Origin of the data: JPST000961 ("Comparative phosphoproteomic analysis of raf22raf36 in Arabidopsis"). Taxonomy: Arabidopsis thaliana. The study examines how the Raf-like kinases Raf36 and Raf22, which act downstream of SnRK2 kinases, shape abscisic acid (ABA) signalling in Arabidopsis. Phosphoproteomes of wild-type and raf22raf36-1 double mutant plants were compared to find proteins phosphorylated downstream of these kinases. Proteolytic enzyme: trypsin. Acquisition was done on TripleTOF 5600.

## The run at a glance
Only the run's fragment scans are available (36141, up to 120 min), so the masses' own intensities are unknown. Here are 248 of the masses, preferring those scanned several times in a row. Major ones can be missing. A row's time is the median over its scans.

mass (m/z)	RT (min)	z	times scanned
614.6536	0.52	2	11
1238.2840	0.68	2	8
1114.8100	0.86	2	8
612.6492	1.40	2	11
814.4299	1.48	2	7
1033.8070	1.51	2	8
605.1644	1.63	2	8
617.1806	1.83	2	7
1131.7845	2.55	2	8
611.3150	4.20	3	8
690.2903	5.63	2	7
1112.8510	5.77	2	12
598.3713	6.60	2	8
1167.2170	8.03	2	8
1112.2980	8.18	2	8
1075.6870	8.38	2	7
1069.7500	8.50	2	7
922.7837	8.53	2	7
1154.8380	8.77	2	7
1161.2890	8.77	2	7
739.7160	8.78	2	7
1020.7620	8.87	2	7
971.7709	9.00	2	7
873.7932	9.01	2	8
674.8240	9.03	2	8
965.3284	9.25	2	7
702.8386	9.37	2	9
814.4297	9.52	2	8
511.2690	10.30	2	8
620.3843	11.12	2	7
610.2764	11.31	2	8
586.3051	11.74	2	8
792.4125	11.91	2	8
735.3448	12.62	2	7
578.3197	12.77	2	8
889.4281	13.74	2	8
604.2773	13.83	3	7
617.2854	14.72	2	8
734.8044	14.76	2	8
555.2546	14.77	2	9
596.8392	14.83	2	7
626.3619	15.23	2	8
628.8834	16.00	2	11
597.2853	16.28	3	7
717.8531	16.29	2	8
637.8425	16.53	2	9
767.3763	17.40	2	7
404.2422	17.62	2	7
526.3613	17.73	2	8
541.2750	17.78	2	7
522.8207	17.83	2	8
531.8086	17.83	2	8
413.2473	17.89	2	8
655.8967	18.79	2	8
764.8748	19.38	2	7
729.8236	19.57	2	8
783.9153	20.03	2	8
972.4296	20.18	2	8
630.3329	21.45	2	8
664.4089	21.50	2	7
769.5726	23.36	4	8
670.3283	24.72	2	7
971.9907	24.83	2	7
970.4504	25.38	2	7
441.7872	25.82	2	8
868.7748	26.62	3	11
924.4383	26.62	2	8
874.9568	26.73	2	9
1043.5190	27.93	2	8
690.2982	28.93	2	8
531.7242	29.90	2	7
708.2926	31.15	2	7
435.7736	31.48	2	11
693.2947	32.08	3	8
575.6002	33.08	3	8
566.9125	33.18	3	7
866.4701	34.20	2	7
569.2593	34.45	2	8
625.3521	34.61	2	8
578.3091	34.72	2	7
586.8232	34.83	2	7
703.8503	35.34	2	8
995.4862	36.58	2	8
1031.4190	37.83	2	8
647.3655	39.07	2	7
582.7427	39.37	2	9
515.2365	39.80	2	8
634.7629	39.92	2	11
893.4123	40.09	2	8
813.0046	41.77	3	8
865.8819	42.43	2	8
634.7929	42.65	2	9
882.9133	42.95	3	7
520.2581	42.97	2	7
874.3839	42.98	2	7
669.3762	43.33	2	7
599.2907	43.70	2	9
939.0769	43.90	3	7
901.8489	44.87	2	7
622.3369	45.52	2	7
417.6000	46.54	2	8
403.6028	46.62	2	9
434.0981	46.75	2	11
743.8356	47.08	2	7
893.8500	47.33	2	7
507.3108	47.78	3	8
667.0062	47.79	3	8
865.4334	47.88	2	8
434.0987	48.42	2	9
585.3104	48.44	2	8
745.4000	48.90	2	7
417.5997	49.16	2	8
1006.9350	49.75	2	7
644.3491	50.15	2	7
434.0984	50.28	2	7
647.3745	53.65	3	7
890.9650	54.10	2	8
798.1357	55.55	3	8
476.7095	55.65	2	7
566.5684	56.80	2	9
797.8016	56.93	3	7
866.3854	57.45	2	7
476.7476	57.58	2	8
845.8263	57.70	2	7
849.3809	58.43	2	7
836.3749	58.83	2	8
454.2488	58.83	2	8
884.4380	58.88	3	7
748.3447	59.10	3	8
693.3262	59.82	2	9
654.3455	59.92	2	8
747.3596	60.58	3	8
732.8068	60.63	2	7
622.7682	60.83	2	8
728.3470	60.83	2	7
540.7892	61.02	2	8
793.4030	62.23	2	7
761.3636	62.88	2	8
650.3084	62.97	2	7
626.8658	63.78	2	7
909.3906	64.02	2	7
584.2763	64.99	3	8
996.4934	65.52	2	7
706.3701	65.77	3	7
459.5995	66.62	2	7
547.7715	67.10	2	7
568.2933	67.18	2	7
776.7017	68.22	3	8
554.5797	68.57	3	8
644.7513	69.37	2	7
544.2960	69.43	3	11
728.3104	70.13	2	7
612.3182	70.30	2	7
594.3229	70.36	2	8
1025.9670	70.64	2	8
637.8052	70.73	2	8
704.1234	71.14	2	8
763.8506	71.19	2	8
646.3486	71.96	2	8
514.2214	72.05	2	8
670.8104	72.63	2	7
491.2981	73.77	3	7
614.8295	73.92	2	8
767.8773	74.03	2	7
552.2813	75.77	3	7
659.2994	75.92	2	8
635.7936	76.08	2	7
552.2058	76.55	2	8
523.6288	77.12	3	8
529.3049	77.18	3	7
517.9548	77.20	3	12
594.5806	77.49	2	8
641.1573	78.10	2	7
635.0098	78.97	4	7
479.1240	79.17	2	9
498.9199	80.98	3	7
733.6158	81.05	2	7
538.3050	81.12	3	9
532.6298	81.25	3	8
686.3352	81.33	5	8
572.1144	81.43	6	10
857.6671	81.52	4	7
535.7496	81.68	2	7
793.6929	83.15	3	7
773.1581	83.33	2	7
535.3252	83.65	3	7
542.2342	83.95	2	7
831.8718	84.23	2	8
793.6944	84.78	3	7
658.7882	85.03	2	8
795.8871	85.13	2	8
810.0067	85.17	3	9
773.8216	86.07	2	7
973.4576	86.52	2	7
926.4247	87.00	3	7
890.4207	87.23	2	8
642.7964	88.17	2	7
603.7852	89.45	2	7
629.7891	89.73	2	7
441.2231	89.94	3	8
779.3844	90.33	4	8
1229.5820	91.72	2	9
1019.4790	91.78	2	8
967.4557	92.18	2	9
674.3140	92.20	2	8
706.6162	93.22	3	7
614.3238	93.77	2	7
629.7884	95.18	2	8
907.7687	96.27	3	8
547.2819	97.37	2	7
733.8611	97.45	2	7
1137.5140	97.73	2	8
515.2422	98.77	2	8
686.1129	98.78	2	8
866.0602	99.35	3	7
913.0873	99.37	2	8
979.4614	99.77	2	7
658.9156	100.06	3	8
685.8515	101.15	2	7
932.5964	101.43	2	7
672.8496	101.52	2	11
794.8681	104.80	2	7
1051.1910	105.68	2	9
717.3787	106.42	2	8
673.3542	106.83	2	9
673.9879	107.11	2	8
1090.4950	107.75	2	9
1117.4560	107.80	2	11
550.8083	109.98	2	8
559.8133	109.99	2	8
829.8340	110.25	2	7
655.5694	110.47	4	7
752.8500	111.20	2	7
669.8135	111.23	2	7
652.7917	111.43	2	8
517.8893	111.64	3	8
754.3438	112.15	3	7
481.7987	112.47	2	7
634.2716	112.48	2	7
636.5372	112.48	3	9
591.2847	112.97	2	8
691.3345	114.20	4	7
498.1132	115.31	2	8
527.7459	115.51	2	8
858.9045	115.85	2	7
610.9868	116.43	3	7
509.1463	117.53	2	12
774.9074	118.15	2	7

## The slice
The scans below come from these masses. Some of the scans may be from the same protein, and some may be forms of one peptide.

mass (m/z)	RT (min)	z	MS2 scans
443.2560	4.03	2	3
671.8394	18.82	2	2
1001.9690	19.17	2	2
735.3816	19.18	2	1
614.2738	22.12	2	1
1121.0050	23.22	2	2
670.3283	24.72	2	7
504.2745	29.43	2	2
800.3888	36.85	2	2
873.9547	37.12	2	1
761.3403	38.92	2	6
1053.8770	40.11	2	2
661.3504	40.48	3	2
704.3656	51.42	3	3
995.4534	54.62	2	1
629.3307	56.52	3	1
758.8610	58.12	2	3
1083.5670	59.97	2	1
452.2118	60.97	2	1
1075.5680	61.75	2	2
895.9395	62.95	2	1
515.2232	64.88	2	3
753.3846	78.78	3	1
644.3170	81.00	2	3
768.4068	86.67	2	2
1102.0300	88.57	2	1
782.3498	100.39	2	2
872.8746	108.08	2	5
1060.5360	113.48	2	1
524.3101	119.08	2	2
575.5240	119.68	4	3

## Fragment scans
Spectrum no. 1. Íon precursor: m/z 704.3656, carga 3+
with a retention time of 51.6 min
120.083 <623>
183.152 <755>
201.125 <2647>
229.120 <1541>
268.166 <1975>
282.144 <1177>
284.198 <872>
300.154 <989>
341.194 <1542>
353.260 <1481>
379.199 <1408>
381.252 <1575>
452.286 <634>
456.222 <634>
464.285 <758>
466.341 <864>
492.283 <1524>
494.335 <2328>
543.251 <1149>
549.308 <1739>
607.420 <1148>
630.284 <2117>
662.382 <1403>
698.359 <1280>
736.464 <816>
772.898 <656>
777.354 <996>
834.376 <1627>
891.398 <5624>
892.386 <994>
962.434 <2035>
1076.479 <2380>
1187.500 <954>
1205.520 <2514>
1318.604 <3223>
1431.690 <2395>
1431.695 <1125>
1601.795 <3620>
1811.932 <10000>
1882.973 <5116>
What it could be: {"EVAPLGLLIENAGGFSSDGHK": "99%"}
Source protein: Sedoheptulose-1,7-bisphosphatase, chloroplastic (At3g55800, P46283)
Explained peaks:
| m/z | ion |
|---|---|
| 341.194 | y3 |
| 456.222 | y4 |
| 543.251 | y5 |
| 630.284 | y6 |
| 777.354 | y7 |
| 834.376 | y8 |
| 891.398 | y9 |
| 962.434 | y10 |
| 1076.479 | y11 |
| 1205.520 | y12 |
| 1318.604 | y13 |
| 1431.690 | y14 |
| 772.898 | y15(2+) |
| 1601.795 | y16 |
| 1811.932 | y18 |
| 1882.973 | y19 |
| 229.120 | b2 |
| 300.154 | b3 |
| 1187.500 | y12-H2O |
| 282.144 | b3-H2O |
| 379.199 | b4-H2O |
| 492.283 | b5-H2O |
| 549.308 | b6-H2O |
| 662.382 | b7-H2O |
| 201.125 | a2 |
| 698.359 | p-H2O(3+) |
| 268.166 | int(VAP) |
| 284.198 | int(LGL) |
| 381.252 | int(VAPL) |
| 494.335 | int(PLGLL) |
| 607.420 | int(PLGLLI) |
| 120.083 | F immonium |

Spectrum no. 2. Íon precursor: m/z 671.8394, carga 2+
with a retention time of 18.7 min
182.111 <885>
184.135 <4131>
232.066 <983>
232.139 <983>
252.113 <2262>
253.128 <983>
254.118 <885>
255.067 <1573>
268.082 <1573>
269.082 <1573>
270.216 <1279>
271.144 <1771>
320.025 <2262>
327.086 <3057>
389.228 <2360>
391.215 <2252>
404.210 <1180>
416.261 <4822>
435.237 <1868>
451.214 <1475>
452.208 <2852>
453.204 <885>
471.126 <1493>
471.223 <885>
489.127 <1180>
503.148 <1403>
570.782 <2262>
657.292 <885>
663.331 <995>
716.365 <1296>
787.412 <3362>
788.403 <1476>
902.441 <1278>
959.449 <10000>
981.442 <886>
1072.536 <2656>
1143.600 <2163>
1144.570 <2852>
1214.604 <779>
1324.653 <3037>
What it could be: {"QAALGDANADAIGR": "99%"}
Source protein: Ribulose bisphosphate carboxylase/oxygenase activase, chloroplastic (RCA, P10896)
Explained peaks:
| m/z | ion |
|---|---|
| 232.139 | y2 |
| 416.261 | y4 |
| 716.365 | y7 |
| 787.412 | y8 |
| 902.441 | y9 |
| 959.449 | y10 |
| 1072.536 | y11 |
| 1214.604 | y13 |
| 271.144 | b3 |
| 471.223 | y10-H2O(2+) |
| 253.128 | b3-H2O |
| 254.118 | b3-NH3 |
| 981.442 | b11-NH3 |
| 663.331 | p-NH3(2+) |

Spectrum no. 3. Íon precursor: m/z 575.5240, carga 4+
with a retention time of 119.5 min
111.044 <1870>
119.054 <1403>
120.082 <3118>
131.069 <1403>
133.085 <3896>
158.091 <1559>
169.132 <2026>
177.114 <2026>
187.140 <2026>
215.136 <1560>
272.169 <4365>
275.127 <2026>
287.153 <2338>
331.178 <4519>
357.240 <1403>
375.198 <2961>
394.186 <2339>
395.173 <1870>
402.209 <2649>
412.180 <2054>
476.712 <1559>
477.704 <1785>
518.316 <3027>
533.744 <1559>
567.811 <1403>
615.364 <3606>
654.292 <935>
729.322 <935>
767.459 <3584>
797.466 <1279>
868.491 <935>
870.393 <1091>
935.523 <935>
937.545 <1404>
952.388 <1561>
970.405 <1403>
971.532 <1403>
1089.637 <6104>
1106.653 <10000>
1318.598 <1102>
What it could be: {"HHHPSSDATLFSSS[Phospho]LPVFPR": "75%", "HHHPSSDATLFSS[Phospho]SLPVFPR": "10%", "HHHPSSDATLFS[Phospho]SSLPVFPR": "5%"}
Localization is not certain.
Source protein: Protein MEI2-like 5 (ML5, Q8VWF5)
Explained peaks under the best match:
| m/z | ion |
|---|---|
| 272.169 | y2 |
| 518.316 | y4 |
| 615.364 | y5 |
| 275.127 | b2 |
| 412.180 | b3 |
| 970.405 | b9 |
| 158.091 | y1-NH3 |
| 402.209 | y3-NH3 |
| 797.466 | y7-H3PO4 |
| 971.532 | y9-H3PO4 |
| 952.388 | b9-H2O |
| 476.712 | b9-H2O(2+) |
| 120.082 | F immonium |

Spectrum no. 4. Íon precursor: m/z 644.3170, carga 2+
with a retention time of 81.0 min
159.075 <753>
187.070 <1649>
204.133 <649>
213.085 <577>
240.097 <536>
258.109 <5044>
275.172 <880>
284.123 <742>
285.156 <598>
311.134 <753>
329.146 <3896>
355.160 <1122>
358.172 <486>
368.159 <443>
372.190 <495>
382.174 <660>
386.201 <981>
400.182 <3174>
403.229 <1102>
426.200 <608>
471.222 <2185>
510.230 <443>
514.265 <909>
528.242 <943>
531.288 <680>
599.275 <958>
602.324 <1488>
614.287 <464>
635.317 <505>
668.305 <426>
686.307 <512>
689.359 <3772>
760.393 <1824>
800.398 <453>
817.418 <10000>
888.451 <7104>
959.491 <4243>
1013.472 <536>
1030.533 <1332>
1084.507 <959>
What it could be: {"DAAAAAGASAQQAGK": "99%"}
Source protein: Stress-induced protein KIN2 (KIN2, P31169)
Explained peaks:
| m/z | ion |
|---|---|
| 204.133 | y2 |
| 275.172 | y3 |
| 403.229 | y4 |
| 531.288 | y5 |
| 602.324 | y6 |
| 689.359 | y7 |
| 760.393 | y8 |
| 817.418 | y9 |
| 888.451 | y10 |
| 959.491 | y11 |
| 1030.533 | y12 |
| 187.070 | b2 |
| 258.109 | b3 |
| 329.146 | b4 |
| 400.182 | b5 |
| 471.222 | b6 |
| 528.242 | b7 |
| 599.275 | b8 |
| 686.307 | b9 |
| 1013.472 | b12 |
| 1084.507 | b13 |
| 386.201 | y4-NH3 |
| 514.265 | y5-NH3 |
| 372.190 | y8-NH3(2+) |
| 800.398 | y9-NH3 |
| 240.097 | b3-H2O |
| 311.134 | b4-H2O |
| 382.174 | b5-H2O |
| 510.230 | b7-H2O |
| 668.305 | b9-H2O |
| 159.075 | a2 |
| 635.317 | p-H2O(2+) |
| 285.156 | int(AAAA) |
| 358.172 | int(ASAQ) |

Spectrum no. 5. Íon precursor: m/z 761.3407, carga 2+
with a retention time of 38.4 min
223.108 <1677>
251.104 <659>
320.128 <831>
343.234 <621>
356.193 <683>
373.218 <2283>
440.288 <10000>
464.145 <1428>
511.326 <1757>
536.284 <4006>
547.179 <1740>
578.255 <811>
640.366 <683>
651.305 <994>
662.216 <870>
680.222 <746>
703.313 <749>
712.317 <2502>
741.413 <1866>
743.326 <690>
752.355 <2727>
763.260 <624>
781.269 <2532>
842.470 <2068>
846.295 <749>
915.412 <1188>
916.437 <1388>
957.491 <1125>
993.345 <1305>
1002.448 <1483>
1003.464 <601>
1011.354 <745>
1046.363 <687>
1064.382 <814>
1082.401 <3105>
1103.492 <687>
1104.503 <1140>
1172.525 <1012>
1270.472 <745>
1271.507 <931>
What it could be: {"AFSDM[Oxidation]S[Phospho]LYAVPPK": "25%", "AFSDM[Oxidation]SLY[Phospho]AVPPK": "15%", "AFS[Phospho]DM[Oxidation]SLYAVPPK": "10%", "anything else": "50%"}
Localization is not certain.
Source protein: a variant or close relative of hypothetical protein (AT9943_LOCUS18968, A0A7G2F6Y8), if the peptide is right
Explained peaks under the best match:
| m/z | ion |
|---|---|
| 440.288 | y4 |
| 511.326 | y5 |
| 1011.354 | b8 |
| 1082.401 | b9 |
| 993.345 | b8-H2O |
| 1064.382 | b9-H2O |

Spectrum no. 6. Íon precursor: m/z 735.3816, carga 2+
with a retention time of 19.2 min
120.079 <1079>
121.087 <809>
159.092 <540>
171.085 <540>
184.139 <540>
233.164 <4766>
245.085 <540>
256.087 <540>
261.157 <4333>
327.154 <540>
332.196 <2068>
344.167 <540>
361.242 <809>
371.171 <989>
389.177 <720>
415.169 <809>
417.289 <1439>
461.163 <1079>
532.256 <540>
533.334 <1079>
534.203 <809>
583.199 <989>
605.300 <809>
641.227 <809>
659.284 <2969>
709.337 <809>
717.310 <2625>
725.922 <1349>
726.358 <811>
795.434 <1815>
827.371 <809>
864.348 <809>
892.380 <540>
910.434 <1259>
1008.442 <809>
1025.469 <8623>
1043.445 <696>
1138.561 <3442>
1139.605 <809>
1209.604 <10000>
What it could be: {"FLAIDDFDTATIK": "99%"}
Source protein: Ornithine transcarbamylase, chloroplastic (OTC, O50039)
Explained peaks:
| m/z | ion |
|---|---|
| 361.242 | y3 |
| 533.334 | y5 |
| 795.434 | y7 |
| 910.434 | y8 |
| 1025.469 | y9 |
| 1138.561 | y10 |
| 1209.604 | y11 |
| 605.300 | y11(2+) |
| 261.157 | b2 |
| 332.196 | b3 |
| 1008.442 | y9-NH3 |
| 233.164 | a2 |
| 726.358 | p-H2O(2+) |
| 120.079 | F immonium |

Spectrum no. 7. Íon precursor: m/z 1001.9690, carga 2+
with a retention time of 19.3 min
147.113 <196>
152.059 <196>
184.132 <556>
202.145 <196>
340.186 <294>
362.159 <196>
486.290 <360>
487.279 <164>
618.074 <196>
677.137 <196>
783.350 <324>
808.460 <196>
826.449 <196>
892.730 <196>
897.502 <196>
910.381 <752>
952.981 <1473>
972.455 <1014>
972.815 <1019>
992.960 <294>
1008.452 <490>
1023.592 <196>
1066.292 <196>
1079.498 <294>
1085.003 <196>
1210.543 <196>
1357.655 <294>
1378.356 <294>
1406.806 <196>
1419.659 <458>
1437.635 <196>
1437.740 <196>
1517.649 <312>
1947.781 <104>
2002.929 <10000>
What it could be: {"SHHHFHVGS[Phospho]APSGVPLEK": "85%", "SHHHFHVGSAPS[Phospho]GVPLEK": "5%"}
Localization is not certain.
Source protein: Protein MEI2-like 5 (ML5, Q8VWF5)
Explained peaks under the best match:
| m/z | ion |
|---|---|
| 147.113 | y1 |
| 486.290 | y4 |
| 897.502 | y9 |
| 1357.655 | y13 |
| 362.159 | b3 |
| 783.350 | b6 |
| 1517.649 | b14 |
| 808.460 | y8-H2O |
| 1008.452 | b9-H3PO4 |
| 1079.498 | b10-H3PO4 |
| 1419.659 | b14-H3PO4 |
| 952.981 | p-H3PO4(2+) |
| 992.960 | p-H2O(2+) |
| 2002.929 | p |
| 340.186 | int(PLE) |

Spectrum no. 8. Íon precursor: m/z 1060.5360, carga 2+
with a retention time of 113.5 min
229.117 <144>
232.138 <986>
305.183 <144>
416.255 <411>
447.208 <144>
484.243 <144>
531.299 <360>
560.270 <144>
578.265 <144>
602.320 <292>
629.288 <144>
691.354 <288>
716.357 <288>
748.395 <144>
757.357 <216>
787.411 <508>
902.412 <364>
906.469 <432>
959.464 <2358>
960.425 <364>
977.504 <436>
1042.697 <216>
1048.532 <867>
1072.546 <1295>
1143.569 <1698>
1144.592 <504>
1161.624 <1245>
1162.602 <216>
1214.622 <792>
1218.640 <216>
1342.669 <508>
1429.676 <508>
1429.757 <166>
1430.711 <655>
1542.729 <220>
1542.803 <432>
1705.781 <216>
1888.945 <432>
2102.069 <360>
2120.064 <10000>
Compared with scan 2, the neutral mass is about 777.39 Da heavier. Recurring here: scan 2's y2, y4, y7, y8, y10, y11 and y13. Shifted by that mass: that scan's b3 to 1048.532 (b10 here).
What it could be: {"LAETYLSQAALGDANADAIGR": "99%"}
Source protein: Ribulose bisphosphate carboxylase/oxygenase activase, chloroplastic (RCA, P10896)
Explained peaks:
| m/z | ion |
|---|---|
| 232.138 | y2 |
| 416.255 | y4 |
| 531.299 | y5 |
| 602.320 | y6 |
| 716.357 | y7 |
| 787.411 | y8 |
| 959.464 | y10 |
| 1072.546 | y11 |
| 1143.569 | y12 |
| 1214.622 | y13 |
| 1342.669 | y14 |
| 1429.676 | y15 |
| 1542.803 | y16 |
| 691.354 | b6 |
| 906.469 | b8 |
| 977.504 | b9 |
| 1048.532 | b10 |
| 1161.624 | b11 |
| 1218.640 | b12 |
| 1888.945 | b19 |
| 560.270 | b5-H2O |
| 1144.592 | b11-NH3 |
| 2120.064 | p |

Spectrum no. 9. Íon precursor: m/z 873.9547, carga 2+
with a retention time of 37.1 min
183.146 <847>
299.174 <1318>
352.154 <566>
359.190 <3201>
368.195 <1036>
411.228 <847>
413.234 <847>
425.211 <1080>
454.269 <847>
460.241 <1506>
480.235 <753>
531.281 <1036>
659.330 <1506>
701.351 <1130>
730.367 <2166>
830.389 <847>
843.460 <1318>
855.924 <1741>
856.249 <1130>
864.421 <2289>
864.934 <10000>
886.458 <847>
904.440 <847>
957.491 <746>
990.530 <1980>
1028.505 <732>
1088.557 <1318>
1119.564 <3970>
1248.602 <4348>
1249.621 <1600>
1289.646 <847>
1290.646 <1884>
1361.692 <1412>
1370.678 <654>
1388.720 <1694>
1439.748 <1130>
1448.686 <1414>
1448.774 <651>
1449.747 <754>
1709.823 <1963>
What it could be: {"IGQSLEEFLAQATPDK": "90%"}
Source protein: Sedoheptulose-1,7-bisphosphatase, chloroplastic (At3g55800, P46283)
Explained peaks:
| m/z | ion |
|---|---|
| 359.190 | y3 |
| 460.241 | y4 |
| 531.281 | y5 |
| 659.330 | y6 |
| 730.367 | y7 |
| 843.460 | y8 |
| 990.530 | y9 |
| 1119.564 | y10 |
| 1248.602 | y11 |
| 1361.692 | y12 |
| 299.174 | b3 |
| 904.440 | b8 |
| 1088.557 | b10 |
| 1388.720 | b13 |
| 413.234 | y8-H2O(2+) |
| 368.195 | b4-H2O |
| 1370.678 | b13-H2O |
| 864.934 | p-H2O(2+) |

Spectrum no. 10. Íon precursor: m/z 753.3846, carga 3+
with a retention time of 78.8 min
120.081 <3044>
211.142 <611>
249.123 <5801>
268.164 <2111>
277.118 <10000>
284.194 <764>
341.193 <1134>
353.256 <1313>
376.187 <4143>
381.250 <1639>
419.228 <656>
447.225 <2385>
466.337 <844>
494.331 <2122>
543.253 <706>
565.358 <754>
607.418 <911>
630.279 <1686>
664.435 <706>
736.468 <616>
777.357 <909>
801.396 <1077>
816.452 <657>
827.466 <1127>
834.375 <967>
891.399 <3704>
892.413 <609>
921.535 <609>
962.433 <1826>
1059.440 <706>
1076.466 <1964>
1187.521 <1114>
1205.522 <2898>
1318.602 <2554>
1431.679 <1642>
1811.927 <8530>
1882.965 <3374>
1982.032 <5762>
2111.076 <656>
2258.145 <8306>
Relative to scan 1, the neutral mass is about 147.06 Da heavier. Recurring here: scan 1's y9, y10, y11, y12, y13, y14, y18 and y19.
What it could be: {"FEVAPLGLLIENAGGFSSDGHK": "99%"}
Source protein: Sedoheptulose-1,7-bisphosphatase, chloroplastic (At3g55800, P46283)
Explained peaks:
| m/z | ion |
|---|---|
| 341.193 | y3 |
| 543.253 | y5 |
| 630.279 | y6 |
| 777.357 | y7 |
| 834.375 | y8 |
| 891.399 | y9 |
| 962.433 | y10 |
| 1076.466 | y11 |
| 1205.522 | y12 |
| 1318.602 | y13 |
| 1431.679 | y14 |
| 801.396 | y16(2+) |
| 1811.927 | y18 |
| 1882.965 | y19 |
| 1982.032 | y20 |
| 2111.076 | y21 |
| 277.118 | b2 |
| 376.187 | b3 |
| 447.225 | b4 |
| 827.466 | b8 |
| 1059.440 | y11-NH3 |
| 249.123 | a2 |
| 419.228 | a4 |
| 2258.145 | p |
| 211.142 | int(PL) |
| 268.164 | int(VAP) |
| 381.250 | int(VAPL) |
| 494.331 | int(PLGLL) |
| 607.418 | int(PLGLLI) |
| 120.081 | F immonium |

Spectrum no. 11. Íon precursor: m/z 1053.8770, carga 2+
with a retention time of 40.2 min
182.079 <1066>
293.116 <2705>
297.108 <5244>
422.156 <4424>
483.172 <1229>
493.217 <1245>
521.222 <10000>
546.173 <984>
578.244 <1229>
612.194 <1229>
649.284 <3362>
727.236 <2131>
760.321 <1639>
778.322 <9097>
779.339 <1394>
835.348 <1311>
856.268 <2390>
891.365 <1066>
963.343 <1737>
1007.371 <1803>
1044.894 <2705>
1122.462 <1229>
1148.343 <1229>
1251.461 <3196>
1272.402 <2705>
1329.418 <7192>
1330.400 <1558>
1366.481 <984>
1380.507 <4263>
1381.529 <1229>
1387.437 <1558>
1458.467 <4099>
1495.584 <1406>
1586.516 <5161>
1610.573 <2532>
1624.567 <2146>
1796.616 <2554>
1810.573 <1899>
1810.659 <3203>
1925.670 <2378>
What it could be: {"YEEVGAEGGDDEEDEGEDY": "99%"}
Source protein: Tubulin alpha-5 chain (TUBA5, B9DHQ0)
Explained peaks:
| m/z | ion |
|---|---|
| 182.079 | y1 |
| 297.108 | y2 |
| 483.172 | y4 |
| 727.236 | y6 |
| 856.268 | y7 |
| 1272.402 | y11 |
| 1329.418 | y12 |
| 1458.467 | y13 |
| 1586.516 | y15 |
| 293.116 | b2 |
| 422.156 | b3 |
| 521.222 | b4 |
| 578.244 | b5 |
| 649.284 | b6 |
| 778.322 | b7 |
| 835.348 | b8 |
| 1251.461 | b12 |
| 1380.507 | b13 |
| 1624.567 | b15 |
| 1810.659 | b17 |
| 1925.670 | b18 |
| 1796.616 | y17-H2O |
| 760.321 | b7-H2O |

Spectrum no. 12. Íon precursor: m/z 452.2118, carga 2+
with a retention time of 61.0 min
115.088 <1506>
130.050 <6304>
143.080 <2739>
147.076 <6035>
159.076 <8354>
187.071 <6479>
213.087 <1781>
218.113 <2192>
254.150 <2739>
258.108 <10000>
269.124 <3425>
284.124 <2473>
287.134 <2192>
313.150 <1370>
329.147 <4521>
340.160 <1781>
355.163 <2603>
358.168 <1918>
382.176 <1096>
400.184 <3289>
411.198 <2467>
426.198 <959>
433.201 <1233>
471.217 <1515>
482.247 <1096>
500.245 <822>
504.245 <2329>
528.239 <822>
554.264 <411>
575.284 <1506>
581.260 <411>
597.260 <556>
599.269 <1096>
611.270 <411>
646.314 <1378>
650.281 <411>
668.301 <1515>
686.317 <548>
Relative to scan 4, this peptide measures about 384.21 Da lighter. Recurring here: scan 4's b2, b3, b4, b5, b6, b7, b8 and b9. Moved by the same mass: scan 4's y5 to 147.076 (y1 here), y6 to 218.113 (y2 here), y9 to 433.201 (y5 here), y10 to 504.245 (y6 here), y11 to 575.284 (y7 here).
What it could be: {"DAAAAAGASAQ": "99%"}
Source protein: Stress-induced protein KIN2 (KIN2, P31169)
Explained peaks:
| m/z | ion |
|---|---|
| 147.076 | y1 |
| 218.113 | y2 |
| 433.201 | y5 |
| 504.245 | y6 |
| 575.284 | y7 |
| 646.314 | y8 |
| 187.071 | b2 |
| 258.108 | b3 |
| 329.147 | b4 |
| 400.184 | b5 |
| 471.217 | b6 |
| 528.239 | b7 |
| 599.269 | b8 |
| 686.317 | b9 |
| 130.050 | y1-NH3 |
| 287.134 | y3-H2O |
| 358.168 | y4-H2O |
| 382.176 | b5-H2O |
| 581.260 | b8-H2O |
| 668.301 | b9-H2O |
| 159.076 | a2 |
| 500.245 | a7 |
| 115.088 | int(AA-CO) |
| 143.080 | int(AA) |

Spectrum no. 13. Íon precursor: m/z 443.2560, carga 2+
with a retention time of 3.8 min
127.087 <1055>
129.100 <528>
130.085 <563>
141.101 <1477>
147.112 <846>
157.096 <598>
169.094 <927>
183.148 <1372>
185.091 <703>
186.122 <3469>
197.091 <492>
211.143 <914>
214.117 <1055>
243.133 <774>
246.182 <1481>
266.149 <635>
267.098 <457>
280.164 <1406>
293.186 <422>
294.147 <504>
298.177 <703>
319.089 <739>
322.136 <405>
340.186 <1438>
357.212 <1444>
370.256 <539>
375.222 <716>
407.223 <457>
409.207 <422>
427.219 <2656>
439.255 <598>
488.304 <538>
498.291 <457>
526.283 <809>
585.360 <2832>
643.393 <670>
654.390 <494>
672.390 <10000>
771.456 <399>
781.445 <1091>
What it could be: {"NVSPIEVK": "99%"}
Source protein: Photosystem I reaction center subunit II-1, chloroplastic (psaD1, Q9S7H1) (or a close relative)
Explained peaks:
| m/z | ion |
|---|---|
| 147.112 | y1 |
| 246.182 | y2 |
| 375.222 | y3 |
| 488.304 | y4 |
| 585.360 | y5 |
| 293.186 | y5(2+) |
| 672.390 | y6 |
| 771.456 | y7 |
| 214.117 | b2 |
| 129.100 | y1-H2O |
| 130.085 | y1-NH3 |
| 357.212 | y3-H2O |
| 197.091 | b2-NH3 |
| 186.122 | a2 |
| 157.096 | int(SP-CO) |
| 183.148 | int(PI-CO) |
| 185.091 | int(SP) |
| 211.143 | int(PI) |
| 243.133 | int(IE) |
| 280.164 | int(SPI-H2O) |
| 298.177 | int(SPI) |
| 340.186 | int(PIE) |
| 427.219 | int(SPIE) |
| 439.255 | int(PIEV) |

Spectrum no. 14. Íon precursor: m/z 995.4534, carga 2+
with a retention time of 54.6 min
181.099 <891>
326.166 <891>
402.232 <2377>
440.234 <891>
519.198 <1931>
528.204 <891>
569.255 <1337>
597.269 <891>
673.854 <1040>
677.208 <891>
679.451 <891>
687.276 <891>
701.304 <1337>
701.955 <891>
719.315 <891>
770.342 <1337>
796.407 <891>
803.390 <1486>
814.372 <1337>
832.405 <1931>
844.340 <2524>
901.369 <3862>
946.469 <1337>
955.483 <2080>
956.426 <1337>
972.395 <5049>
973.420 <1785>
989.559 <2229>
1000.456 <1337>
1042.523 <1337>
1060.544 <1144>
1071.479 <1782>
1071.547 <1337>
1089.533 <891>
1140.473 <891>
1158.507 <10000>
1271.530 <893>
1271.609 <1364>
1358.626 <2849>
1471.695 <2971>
What it could be: {"TSSNELSISVAGSTSS[Phospho]PASK": "65%", "TSSNELSISVAGSTS[Phospho]SPASK": "15%", "TSSNELSISVAGST[Phospho]SSPASK": "5%", "anything else": "15%"}
Localization is not certain.
Source protein: Protein REDUCED CHLOROPLAST COVERAGE 2 (REC2, F4JKH6)
Explained peaks under the best match:
| m/z | ion |
|---|---|
| 402.232 | y4 |
| 844.340 | y8 |
| 901.369 | y9 |
| 972.395 | y10 |
| 1071.479 | y11 |
| 1158.507 | y12 |
| 1271.609 | y13 |
| 1358.626 | y14 |
| 1471.695 | y15 |
| 519.198 | b5 |
| 719.315 | b7 |
| 832.405 | b8 |
| 1089.533 | b11 |
| 803.390 | y9-H3PO4 |
| 1060.544 | y12-H3PO4 |
| 1140.473 | y12-H2O |
| 701.304 | b7-H2O |
| 1071.547 | b11-H2O |
| 946.469 | p-H3PO4(2+) |

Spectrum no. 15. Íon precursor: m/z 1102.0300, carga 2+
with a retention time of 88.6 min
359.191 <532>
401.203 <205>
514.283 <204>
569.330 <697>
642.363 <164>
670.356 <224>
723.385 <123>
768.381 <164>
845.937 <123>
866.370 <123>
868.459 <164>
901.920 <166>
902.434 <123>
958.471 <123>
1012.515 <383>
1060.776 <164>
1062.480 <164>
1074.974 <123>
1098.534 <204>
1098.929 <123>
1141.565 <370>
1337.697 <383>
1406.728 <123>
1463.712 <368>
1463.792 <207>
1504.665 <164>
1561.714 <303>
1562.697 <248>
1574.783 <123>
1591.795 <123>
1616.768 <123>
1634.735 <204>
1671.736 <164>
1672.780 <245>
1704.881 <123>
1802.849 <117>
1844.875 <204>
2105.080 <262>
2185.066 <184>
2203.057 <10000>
What it could be: {"ATDILQGS[Phospho]PVESGPTTPLPDK": "99%"}
Source protein: At1g20670 (At1g20670, Q9LM88)
Explained peaks:
| m/z | ion |
|---|---|
| 359.191 | y3 |
| 569.330 | y5 |
| 1012.515 | y10 |
| 1141.565 | y11 |
| 1337.697 | y13 |
| 1504.665 | y14 |
| 1561.714 | y15 |
| 1802.849 | y17 |
| 901.920 | y17(2+) |
| 958.471 | y18(2+) |
| 401.203 | b4 |
| 514.283 | b5 |
| 866.370 | b8 |
| 1062.480 | b10 |
| 1634.735 | b16 |
| 1844.875 | b18 |
| 1406.728 | y14-H3PO4 |
| 1463.712 | y15-H3PO4 |
| 1591.795 | y16-H3PO4 |
| 1671.736 | y16-H2O |
| 1704.881 | y17-H3PO4 |
| 768.381 | b8-H3PO4 |
| 2203.057 | p |

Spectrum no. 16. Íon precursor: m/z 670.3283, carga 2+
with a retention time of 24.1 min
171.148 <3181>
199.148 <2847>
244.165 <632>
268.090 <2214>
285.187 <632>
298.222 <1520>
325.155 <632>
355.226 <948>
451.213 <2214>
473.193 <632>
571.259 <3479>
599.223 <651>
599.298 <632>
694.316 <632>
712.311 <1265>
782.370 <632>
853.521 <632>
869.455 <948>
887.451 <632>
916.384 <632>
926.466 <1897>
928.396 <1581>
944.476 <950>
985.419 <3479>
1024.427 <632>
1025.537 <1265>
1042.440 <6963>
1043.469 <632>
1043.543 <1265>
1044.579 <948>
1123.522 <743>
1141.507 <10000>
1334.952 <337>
What it could be: {"VVVGGSELTSS[Phospho]PK": "50%", "VVVGGSELTS[Phospho]SPK": "20%", "VVVGGSELT[Phospho]SSPK": "10%", "anything else": "20%"}
Localization is not certain.
Source protein: Protein REDUCED CHLOROPLAST COVERAGE 2 (REC2, F4JKH6)
Explained peaks under the best match:
| m/z | ion |
|---|---|
| 244.165 | y2 |
| 928.396 | y8 |
| 985.419 | y9 |
| 1042.440 | y10 |
| 1141.507 | y11 |
| 571.259 | y11(2+) |
| 694.316 | y6-H2O |
| 887.451 | y9-H3PO4 |
| 1024.427 | y10-H2O |
| 1043.543 | y11-H3PO4 |
| 171.148 | a2 |

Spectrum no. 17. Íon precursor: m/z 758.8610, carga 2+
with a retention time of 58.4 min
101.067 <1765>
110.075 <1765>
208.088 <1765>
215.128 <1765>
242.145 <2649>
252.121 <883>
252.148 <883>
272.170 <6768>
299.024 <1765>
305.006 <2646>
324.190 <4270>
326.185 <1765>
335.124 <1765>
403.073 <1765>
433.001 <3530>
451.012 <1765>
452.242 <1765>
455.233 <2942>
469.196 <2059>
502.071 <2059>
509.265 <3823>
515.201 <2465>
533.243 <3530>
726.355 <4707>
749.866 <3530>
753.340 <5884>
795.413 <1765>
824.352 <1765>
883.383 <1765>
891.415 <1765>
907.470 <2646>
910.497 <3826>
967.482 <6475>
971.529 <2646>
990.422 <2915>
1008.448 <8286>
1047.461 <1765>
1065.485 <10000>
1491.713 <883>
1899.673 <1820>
What it could be: {"[Gln->pyro-Glu]-QVLQGPSATVNS[Phospho]PR": "98%"}
Source protein: Eukaryotic translation initiation factor 4G (EIF4G, Q76E23)
Explained peaks:
| m/z | ion |
|---|---|
| 272.170 | y2 |
| 753.340 | y6 |
| 824.352 | y7 |
| 1008.448 | y9 |
| 1065.485 | y10 |
| 533.243 | y10(2+) |
| 324.190 | b3 |
| 452.242 | b4 |
| 509.265 | b5 |
| 455.233 | y4-H3PO4 |
| 990.422 | y9-H2O |
| 967.482 | y10-H3PO4 |
| 1047.461 | y10-H2O |
| 749.866 | p-H2O(2+) |

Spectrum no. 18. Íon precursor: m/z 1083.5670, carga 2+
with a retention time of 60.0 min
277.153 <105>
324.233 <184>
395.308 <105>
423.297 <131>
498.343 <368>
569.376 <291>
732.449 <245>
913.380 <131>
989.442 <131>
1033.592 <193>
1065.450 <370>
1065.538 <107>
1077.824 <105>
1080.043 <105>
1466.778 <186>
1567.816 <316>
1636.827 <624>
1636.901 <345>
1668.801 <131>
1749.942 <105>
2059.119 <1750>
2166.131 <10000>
What it could be: {"VP[Oxidation]IIC[Carbamidomethyl]TGNDFSTLYAPLIR": "35%", "anything else": "65%"}
Source protein: Ribulose bisphosphate carboxylase/oxygenase activase, chloroplastic (RCA, P10896), if the peptide is right
Explained peaks:
| m/z | ion |
|---|---|
| 498.343 | y4 |
| 569.376 | y5 |
| 732.449 | y6 |
| 1033.592 | y9 |
| 1466.778 | y13 |
| 1567.816 | y14 |
| 1668.801 | b15 |
| 2166.131 | p |

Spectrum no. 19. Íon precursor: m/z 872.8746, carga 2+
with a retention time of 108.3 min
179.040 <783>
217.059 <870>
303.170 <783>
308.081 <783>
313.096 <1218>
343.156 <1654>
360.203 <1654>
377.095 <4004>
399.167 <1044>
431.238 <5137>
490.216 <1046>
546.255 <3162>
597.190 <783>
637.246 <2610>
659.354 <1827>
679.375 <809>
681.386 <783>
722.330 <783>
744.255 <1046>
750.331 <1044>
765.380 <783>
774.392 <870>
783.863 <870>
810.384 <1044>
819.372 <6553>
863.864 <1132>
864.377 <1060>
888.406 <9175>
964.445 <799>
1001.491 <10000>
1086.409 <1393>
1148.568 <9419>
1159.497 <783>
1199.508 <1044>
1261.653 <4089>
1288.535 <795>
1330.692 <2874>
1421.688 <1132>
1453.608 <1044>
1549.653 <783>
What it could be: {"M[Dioxidation]C[Carbamidomethyl]C[Carbamidomethyl]LFINDLDAGAGR": "90%"}
Source protein: Ribulose bisphosphate carboxylase/oxygenase activase, chloroplastic (RCA, P10896)
Explained peaks:
| m/z | ion |
|---|---|
| 360.203 | y4 |
| 431.238 | y5 |
| 546.255 | y6 |
| 659.354 | y7 |
| 888.406 | y9 |
| 1001.491 | y10 |
| 1148.568 | y11 |
| 1261.653 | y12 |
| 1421.688 | y13 |
| 597.190 | b4 |
| 744.255 | b5 |
| 1086.409 | b8 |
| 1199.508 | b9 |
| 863.864 | p-H2O(2+) |
| 864.377 | p-NH3(2+) |

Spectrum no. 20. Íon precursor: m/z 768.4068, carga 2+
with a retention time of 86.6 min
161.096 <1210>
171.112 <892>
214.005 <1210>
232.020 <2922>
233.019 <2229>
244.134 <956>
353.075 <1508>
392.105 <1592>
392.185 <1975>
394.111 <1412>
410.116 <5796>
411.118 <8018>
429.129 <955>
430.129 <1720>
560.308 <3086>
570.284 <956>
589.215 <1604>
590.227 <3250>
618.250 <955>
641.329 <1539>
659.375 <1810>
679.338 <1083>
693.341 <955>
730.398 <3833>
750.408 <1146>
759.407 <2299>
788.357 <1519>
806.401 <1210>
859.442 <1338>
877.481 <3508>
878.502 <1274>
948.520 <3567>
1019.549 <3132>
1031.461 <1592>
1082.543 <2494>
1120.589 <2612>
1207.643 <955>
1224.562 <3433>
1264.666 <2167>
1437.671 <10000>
What it could be: {"LGTGSTAAFAVDQIGK": "99%"}
Source protein: Probable ribose-5-phosphate isomerase 3, chloroplastic (RPI3, Q9S726)
Explained peaks:
| m/z | ion |
|---|---|
| 560.308 | y5 |
| 659.375 | y6 |
| 730.398 | y7 |
| 877.481 | y8 |
| 948.520 | y9 |
| 1019.549 | y10 |
| 1120.589 | y11 |
| 1207.643 | y12 |
| 1264.666 | y13 |
| 171.112 | b2 |
| 806.401 | b9 |
| 570.284 | b7-H2O |
| 641.329 | b8-H2O |
| 859.442 | b10-H2O |
| 759.407 | p-H2O(2+) |

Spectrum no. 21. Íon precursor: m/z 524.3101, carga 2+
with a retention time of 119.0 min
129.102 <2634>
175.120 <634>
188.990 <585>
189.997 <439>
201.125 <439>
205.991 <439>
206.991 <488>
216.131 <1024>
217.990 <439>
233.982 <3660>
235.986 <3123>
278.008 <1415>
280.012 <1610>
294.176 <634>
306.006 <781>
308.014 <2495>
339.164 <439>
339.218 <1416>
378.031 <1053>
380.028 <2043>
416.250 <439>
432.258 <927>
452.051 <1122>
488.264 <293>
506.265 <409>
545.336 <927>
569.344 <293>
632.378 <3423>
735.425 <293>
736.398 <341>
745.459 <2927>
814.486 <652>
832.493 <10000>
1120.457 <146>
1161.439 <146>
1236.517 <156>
What it could be: {"SKSISISVAR": "99%"}
Source protein: Keratin, type II cytoskeletal 1 (KRT1, P04264, Homo sapiens) (or a close relative), a common contaminant
Explained peaks:
| m/z | ion |
|---|---|
| 175.120 | y1 |
| 432.258 | y4 |
| 545.336 | y5 |
| 632.378 | y6 |
| 745.459 | y7 |
| 832.493 | y8 |
| 216.131 | b2 |
| 416.250 | b4 |
| 814.486 | y8-H2O |
| 201.125 | int(SI) |

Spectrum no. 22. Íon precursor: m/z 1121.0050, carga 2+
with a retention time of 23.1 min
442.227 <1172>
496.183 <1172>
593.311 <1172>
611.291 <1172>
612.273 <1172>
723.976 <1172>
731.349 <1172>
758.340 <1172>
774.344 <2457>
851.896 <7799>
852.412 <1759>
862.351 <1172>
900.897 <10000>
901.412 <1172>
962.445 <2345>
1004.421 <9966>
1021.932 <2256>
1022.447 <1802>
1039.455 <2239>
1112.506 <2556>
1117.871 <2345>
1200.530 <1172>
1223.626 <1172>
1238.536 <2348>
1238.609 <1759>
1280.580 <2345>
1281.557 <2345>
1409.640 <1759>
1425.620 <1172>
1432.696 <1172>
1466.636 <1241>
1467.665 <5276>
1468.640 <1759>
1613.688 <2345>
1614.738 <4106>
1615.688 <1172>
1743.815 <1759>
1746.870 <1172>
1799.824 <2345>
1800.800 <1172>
What it could be: {"VVNEGEFGEYITEYDASYR": "99%"}
Source protein: EP1-like glycoprotein 2 (At1g78830, Q9ZVA2)
Explained peaks:
| m/z | ion |
|---|---|
| 611.291 | y5 |
| 774.344 | y6 |
| 1004.421 | y8 |
| 1280.580 | y10 |
| 1409.640 | y11 |
| 1466.636 | y12 |
| 1613.688 | y13 |
| 1021.932 | y17(2+) |
| 442.227 | b4 |
| 1467.665 | b13 |
| 758.340 | b7-NH3 |
| 1112.506 | p-NH3(2+) |

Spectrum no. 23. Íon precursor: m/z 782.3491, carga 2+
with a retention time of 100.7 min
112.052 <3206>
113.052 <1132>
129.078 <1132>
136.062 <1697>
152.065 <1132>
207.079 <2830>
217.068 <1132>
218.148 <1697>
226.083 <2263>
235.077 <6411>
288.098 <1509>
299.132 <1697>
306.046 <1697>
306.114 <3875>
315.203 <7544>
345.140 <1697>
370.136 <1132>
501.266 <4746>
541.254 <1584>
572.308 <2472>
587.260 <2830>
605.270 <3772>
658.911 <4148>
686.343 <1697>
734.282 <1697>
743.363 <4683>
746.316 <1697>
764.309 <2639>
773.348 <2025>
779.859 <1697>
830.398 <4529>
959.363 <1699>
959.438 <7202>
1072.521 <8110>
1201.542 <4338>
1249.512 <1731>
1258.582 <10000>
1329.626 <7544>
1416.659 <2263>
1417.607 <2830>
What it could be: {"M[Oxidation]SAGELESGNAGEPAK": "99%"}
Source protein: Ribulose bisphosphate carboxylase/oxygenase activase, chloroplastic (RCA, P10896)
Explained peaks:
| m/z | ion |
|---|---|
| 218.148 | y2 |
| 315.203 | y3 |
| 501.266 | y5 |
| 572.308 | y6 |
| 686.343 | y7 |
| 743.363 | y8 |
| 830.398 | y9 |
| 959.438 | y10 |
| 1072.521 | y11 |
| 1258.582 | y13 |
| 1329.626 | y14 |
| 1416.659 | y15 |
| 235.077 | b2 |
| 306.114 | b3 |
| 605.270 | b6 |
| 1249.512 | b13 |
| 1417.607 | b15 |
| 217.068 | b2-H2O |
| 288.098 | b3-H2O |
| 587.260 | b6-H2O |
| 207.079 | a2 |
| 773.348 | p-H2O(2+) |
| 345.140 | int(SAGE) |

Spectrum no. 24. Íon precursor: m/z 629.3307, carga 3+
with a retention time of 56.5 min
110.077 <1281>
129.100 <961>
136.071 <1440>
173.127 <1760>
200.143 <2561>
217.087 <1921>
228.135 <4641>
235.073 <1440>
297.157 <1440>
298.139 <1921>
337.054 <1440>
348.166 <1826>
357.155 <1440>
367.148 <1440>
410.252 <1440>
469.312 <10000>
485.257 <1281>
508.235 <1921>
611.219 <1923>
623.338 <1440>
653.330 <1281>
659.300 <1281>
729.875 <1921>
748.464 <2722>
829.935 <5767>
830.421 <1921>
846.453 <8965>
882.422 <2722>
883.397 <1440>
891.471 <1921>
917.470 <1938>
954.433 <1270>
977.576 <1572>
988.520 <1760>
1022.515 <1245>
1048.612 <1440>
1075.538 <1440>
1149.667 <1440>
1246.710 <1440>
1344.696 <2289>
What it could be: {"NLSLNPTASAAPVT[Phospho]PPKK": "99%"}
Source protein: TOM1-like protein 3 (TOL3, Q9LPL6)
Explained peaks:
| m/z | ion |
|---|---|
| 469.312 | y4 |
| 846.453 | y7 |
| 917.470 | y8 |
| 988.520 | y9 |
| 1075.538 | y10 |
| 1344.696 | y13 |
| 729.875 | y14(2+) |
| 829.935 | y16(2+) |
| 228.135 | b2 |
| 748.464 | y7-H3PO4 |
| 410.252 | y8-H3PO4(2+) |
| 977.576 | y10-H3PO4 |
| 1048.612 | y11-H3PO4 |
| 1149.667 | y12-H3PO4 |
| 1246.710 | y13-H3PO4 |
| 297.157 | b3-H2O |
| 298.139 | b3-NH3 |
| 1022.515 | b11-H2O |
| 623.338 | p-H2O(3+) |

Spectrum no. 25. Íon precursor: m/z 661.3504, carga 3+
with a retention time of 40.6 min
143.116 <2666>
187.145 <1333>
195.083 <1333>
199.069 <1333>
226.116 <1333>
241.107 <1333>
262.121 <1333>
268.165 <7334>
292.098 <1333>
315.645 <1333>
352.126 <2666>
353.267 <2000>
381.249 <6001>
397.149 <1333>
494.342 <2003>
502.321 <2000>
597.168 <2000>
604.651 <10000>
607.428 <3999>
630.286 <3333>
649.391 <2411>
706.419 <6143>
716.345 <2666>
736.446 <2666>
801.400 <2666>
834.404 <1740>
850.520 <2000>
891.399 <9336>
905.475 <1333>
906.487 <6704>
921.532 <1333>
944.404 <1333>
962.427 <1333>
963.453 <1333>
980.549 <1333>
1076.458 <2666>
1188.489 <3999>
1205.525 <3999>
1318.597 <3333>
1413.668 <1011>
Relative to scan 1, the neutral mass is about 129.05 Da lighter. Recurring here: that scan's y6, y9, y10, y11, y12 and y13.
What it could be: {"VAPLGLLIENAGGFSSDGHK": "90%"}
Source protein: Sedoheptulose-1,7-bisphosphatase, chloroplastic (At3g55800, P46283)
Explained peaks:
| m/z | ion |
|---|---|
| 630.286 | y6 |
| 315.645 | y6(2+) |
| 891.399 | y9 |
| 962.427 | y10 |
| 1076.458 | y11 |
| 1205.525 | y12 |
| 1318.597 | y13 |
| 716.345 | y14(2+) |
| 801.400 | y16(2+) |
| 604.651 | y18(3+) |
| 268.165 | b3 |
| 381.249 | b4 |
| 944.404 | y10-H2O |
| 1188.489 | y12-NH3 |
| 1413.668 | y14-H2O |
| 143.116 | a2 |
| 397.149 | int(SDGH) |

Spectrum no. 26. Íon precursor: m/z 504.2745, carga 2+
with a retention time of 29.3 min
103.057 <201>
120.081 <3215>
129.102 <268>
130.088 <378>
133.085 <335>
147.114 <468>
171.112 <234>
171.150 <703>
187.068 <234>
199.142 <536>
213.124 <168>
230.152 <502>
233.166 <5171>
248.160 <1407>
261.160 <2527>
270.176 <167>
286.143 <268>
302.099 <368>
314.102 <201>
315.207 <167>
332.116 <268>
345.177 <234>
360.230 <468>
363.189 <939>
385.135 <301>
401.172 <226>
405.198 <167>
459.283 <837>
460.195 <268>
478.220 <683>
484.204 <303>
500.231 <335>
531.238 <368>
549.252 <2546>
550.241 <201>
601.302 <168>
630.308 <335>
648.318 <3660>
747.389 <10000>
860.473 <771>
What it could be: {"FIVVADDTK": "99%"}
Source protein: Probable ribose-5-phosphate isomerase 3, chloroplastic (RPI3, Q9S726)
Explained peaks:
| m/z | ion |
|---|---|
| 147.114 | y1 |
| 248.160 | y2 |
| 363.189 | y3 |
| 478.220 | y4 |
| 549.252 | y5 |
| 648.318 | y6 |
| 747.389 | y7 |
| 860.473 | y8 |
| 261.160 | b2 |
| 360.230 | b3 |
| 129.102 | y1-H2O |
| 130.088 | y1-NH3 |
| 230.152 | y2-H2O |
| 345.177 | y3-H2O |
| 531.238 | y5-H2O |
| 630.308 | y6-H2O |
| 233.166 | a2 |
| 171.112 | int(VA) |
| 302.099 | int(ADD) |
| 120.081 | F immonium |

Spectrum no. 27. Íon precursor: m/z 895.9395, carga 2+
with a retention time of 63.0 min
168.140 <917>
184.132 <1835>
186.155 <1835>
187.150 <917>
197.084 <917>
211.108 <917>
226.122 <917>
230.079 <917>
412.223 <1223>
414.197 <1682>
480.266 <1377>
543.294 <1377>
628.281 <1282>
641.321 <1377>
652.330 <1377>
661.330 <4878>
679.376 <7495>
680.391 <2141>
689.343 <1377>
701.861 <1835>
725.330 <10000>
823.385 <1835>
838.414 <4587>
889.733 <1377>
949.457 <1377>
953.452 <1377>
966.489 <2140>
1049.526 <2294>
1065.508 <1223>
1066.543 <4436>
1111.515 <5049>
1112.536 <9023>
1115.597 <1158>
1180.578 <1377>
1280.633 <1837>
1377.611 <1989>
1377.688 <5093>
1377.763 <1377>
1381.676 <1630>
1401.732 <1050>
What it could be: {"IADNPTNVQLPGM[Oxidation]YNK": "85%", "anything else": "15%"}
Source protein: Ribulose bisphosphate carboxylase/oxygenase activase, chloroplastic (RCA, P10896)
Explained peaks:
| m/z | ion |
|---|---|
| 628.281 | y5 |
| 725.330 | y6 |
| 838.414 | y7 |
| 966.489 | y8 |
| 1280.633 | y11 |
| 1377.688 | y12 |
| 689.343 | y12(2+) |
| 414.197 | b4 |
| 953.452 | b9 |
| 1066.543 | b10 |
| 661.330 | y6-CH4SO |
| 949.457 | y8-NH3 |
| 1049.526 | b10-NH3 |
| 412.223 | int(PTNV) |

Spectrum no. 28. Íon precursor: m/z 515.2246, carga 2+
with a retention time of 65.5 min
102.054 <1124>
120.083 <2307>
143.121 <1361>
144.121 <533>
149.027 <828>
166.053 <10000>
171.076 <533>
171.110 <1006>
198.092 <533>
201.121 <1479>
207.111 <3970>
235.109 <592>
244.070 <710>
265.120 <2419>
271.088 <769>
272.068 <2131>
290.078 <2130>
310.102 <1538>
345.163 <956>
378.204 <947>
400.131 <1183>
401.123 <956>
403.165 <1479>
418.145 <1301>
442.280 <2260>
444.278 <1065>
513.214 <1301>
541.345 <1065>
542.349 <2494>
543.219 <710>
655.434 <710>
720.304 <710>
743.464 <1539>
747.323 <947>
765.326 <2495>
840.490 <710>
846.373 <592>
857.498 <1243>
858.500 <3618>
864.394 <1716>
What it could be: {"SFQC[Carbamidomethyl]ELVM[Oxidation]": "95%"}
Source protein: Ribulose bisphosphate carboxylase/oxygenase activase, chloroplastic (RCA, P10896)
Explained peaks:
| m/z | ion |
|---|---|
| 166.053 | y1 |
| 265.120 | y2 |
| 378.204 | y3 |
| 235.109 | b2 |
| 765.326 | b6 |
| 864.394 | b7 |
| 201.121 | y2-CH4SO |
| 747.323 | b6-H2O |
| 846.373 | b7-H2O |
| 207.111 | a2 |
| 272.068 | int(C[Carbamidomethyl]E-H2O) |
| 290.078 | int(C[Carbamidomethyl]E) |
| 403.165 | int(C[Carbamidomethyl]EL) |
| 102.054 | E immonium |
| 120.083 | F immonium |

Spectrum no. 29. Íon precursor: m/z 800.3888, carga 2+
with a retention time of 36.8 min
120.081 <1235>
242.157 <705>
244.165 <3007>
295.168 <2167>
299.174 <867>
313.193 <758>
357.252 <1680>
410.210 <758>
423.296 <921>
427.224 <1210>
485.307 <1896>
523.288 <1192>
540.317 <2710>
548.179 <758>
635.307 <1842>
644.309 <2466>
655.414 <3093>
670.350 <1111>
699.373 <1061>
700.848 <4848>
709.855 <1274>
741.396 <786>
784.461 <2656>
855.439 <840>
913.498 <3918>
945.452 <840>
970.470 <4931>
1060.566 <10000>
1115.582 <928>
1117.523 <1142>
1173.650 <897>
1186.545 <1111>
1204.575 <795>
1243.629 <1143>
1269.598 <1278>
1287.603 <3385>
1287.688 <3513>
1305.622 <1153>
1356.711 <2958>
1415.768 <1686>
What it could be: {"VPIIC[Carbamidomethyl]TGNDFSTLY": "99%"}
Source protein: Ribulose bisphosphate carboxylase/oxygenase activase, chloroplastic (RCA, P10896)
Explained peaks:
| m/z | ion |
|---|---|
| 295.168 | y2 |
| 423.296 | b4 |
| 741.396 | b7 |
| 855.439 | b8 |
| 970.470 | b9 |
| 1117.523 | b10 |
| 1204.575 | b11 |
| 1305.622 | b12 |
| 1186.545 | b11-H2O |
| 1287.603 | b12-H2O |
| 120.081 | F immonium |

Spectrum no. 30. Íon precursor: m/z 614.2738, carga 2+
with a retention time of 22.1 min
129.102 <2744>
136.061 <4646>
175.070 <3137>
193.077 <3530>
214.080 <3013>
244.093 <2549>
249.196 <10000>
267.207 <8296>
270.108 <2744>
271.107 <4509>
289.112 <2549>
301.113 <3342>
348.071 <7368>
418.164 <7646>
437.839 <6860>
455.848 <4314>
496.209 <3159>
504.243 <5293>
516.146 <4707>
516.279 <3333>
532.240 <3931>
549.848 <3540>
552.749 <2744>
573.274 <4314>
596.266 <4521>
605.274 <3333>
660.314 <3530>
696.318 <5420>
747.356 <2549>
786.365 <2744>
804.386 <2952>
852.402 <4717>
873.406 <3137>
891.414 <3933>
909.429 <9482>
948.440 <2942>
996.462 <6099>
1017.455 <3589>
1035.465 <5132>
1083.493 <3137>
What it could be: {"GSSSGGVKSSGGSSS": "98%"}
Source protein: Keratin, type II cytoskeletal 1 (KRT1, P04264, Homo sapiens) (or a close relative), a common contaminant
Explained peaks:
| m/z | ion |
|---|---|
| 696.318 | y8 |
| 852.402 | y10 |
| 909.429 | y11 |
| 996.462 | y12 |
| 1083.493 | y13 |
| 532.240 | b7 |
| 747.356 | b9 |
| 891.414 | b11 |
| 948.440 | b12 |
| 1035.465 | b13 |
| 175.070 | y2-H2O |
| 214.080 | b3-H2O |
| 301.113 | b4-H2O |
| 873.406 | b11-H2O |
| 1017.455 | b13-H2O |
| 552.749 | b14-H2O(2+) |
| 504.243 | a7 |
| 605.274 | p-H2O(2+) |
| 289.112 | int(SSGG) |

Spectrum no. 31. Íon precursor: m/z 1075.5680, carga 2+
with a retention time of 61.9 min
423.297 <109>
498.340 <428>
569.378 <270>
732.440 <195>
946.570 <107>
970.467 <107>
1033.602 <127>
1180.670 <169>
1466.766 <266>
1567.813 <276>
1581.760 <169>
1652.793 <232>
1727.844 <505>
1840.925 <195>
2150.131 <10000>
What it could be: {"VPIIC[Carbamidomethyl]TGNDFSTLYAPLIR": "99%"}
Source protein: Ribulose bisphosphate carboxylase/oxygenase activase, chloroplastic (RCA, P10896)
Explained peaks:
| m/z | ion |
|---|---|
| 498.340 | y4 |
| 569.378 | y5 |
| 732.440 | y6 |
| 946.570 | y8 |
| 1033.602 | y9 |
| 1180.670 | y10 |
| 1466.766 | y13 |
| 1567.813 | y14 |
| 1727.844 | y15 |
| 1840.925 | y16 |
| 423.297 | b4 |
| 970.467 | b9 |
| 1581.760 | b14 |
| 1652.793 | b15 |
| 2150.131 | p |

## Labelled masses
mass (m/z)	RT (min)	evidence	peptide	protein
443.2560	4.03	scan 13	NVSPIEVK	psaD1 (or a close relative)
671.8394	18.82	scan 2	QAALGDANADAIGR	RCA
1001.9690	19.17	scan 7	SHHHFHVGS[Phospho]APSGVPLEK (site uncertain)	ML5
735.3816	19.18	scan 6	FLAIDDFDTATIK	OTC
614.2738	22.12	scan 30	GSSSGGVKSSGGSSS	KRT1 of Homo sapiens (or a close relative), a contaminant
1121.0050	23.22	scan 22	VVNEGEFGEYITEYDASYR	At1g78830
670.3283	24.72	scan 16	VVVGGSELTSS[Phospho]PK (site uncertain)	REC2
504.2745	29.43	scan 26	FIVVADDTK	RPI3
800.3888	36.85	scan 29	VPIIC[Carbamidomethyl]TGNDFSTLY	RCA
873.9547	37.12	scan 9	IGQSLEEFLAQATPDK	At3g55800
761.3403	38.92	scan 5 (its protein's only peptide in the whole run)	AFSDM[Oxidation]S[Phospho]LYAVPPK (only a guess)	a variant or close relative of hypothetical protein (A0A7G2F6Y8), if the peptide is right (rests on one peptide)
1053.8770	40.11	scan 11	YEEVGAEGGDDEEDEGEDY	TUBA5
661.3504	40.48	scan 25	VAPLGLLIENAGGFSSDGHK	At3g55800
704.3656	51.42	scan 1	EVAPLGLLIENAGGFSSDGHK	At3g55800
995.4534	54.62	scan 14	TSSNELSISVAGSTSS[Phospho]PASK (site uncertain)	REC2
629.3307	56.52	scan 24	NLSLNPTASAAPVT[Phospho]PPKK	TOL3
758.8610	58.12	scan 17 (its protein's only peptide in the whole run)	[Gln->pyro-Glu]-QVLQGPSATVNS[Phospho]PR	EIF4G (rests on one peptide)
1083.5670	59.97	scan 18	VP[Oxidation]IIC[Carbamidomethyl]TGNDFSTLYAPLIR (only a guess)	RCA, if the peptide is right
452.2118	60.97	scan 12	DAAAAAGASAQ	KIN2
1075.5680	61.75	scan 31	VPIIC[Carbamidomethyl]TGNDFSTLYAPLIR	RCA
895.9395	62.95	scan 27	IADNPTNVQLPGM[Oxidation]YNK	RCA
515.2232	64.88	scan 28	SFQC[Carbamidomethyl]ELVM[Oxidation]	RCA
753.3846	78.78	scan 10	FEVAPLGLLIENAGGFSSDGHK	At3g55800
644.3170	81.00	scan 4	DAAAAAGASAQQAGK	KIN2
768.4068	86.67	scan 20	LGTGSTAAFAVDQIGK	RPI3
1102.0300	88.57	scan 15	ATDILQGS[Phospho]PVESGPTTPLPDK	At1g20670 (Q9LM88)
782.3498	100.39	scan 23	M[Oxidation]SAGELESGNAGEPAK	RCA
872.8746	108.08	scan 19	M[Dioxidation]C[Carbamidomethyl]C[Carbamidomethyl]LFINDLDAGAGR	RCA
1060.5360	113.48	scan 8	LAETYLSQAALGDANADAIGR	RCA
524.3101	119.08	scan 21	SKSISISVAR	KRT1 of Homo sapiens (or a close relative), a contaminant
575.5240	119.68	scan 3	HHHPSSDATLFSSS[Phospho]LPVFPR (site uncertain)	ML5

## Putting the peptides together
- Scans 1, 9, 10 and 25: 4 peptides of Sedoheptulose-1,7-bisphosphatase, chloroplastic (At3g55800, P46283). These scans cover residues 76-91 and 326-347 of its 393 residues.
- Scans 2, 8, 19, 23, 27, 28, 29 and 31: 8 peptides of Ribulose bisphosphate carboxylase/oxygenase activase, chloroplastic (RCA, P10896). These scans cover residues 172-179, 189-204, 222-236, 257-272, 278-296 and 412-432 of its 474 residues. Scan 18 may belong here too.
- Scans 3 and 7: 2 peptides of Protein MEI2-like 5 (ML5, Q8VWF5). These scans cover residues 21-40 and 514-531 of its 800 residues.
- Scans 4 and 12: 2 peptides of Stress-induced protein KIN2 (KIN2, P31169). These scans cover residues 31-45 of its 66 residues.
- Scans 14 and 16: 2 peptides of Protein REDUCED CHLOROPLAST COVERAGE 2 (REC2, F4JKH6). These scans cover residues 1296-1315 and 1443-1455 of its 1819 residues.
- Scans 20 and 26: 2 peptides of Probable ribose-5-phosphate isomerase 3, chloroplastic (RPI3, Q9S726). These scans cover residues 68-83 and 159-167 of its 276 residues.
- Scans 21 and 30: 2 peptides of Keratin, type II cytoskeletal 1 (KRT1, P04264, Homo sapiens), a common contaminant. These scans cover residues 73-82 and 617-631 of its 644 residues.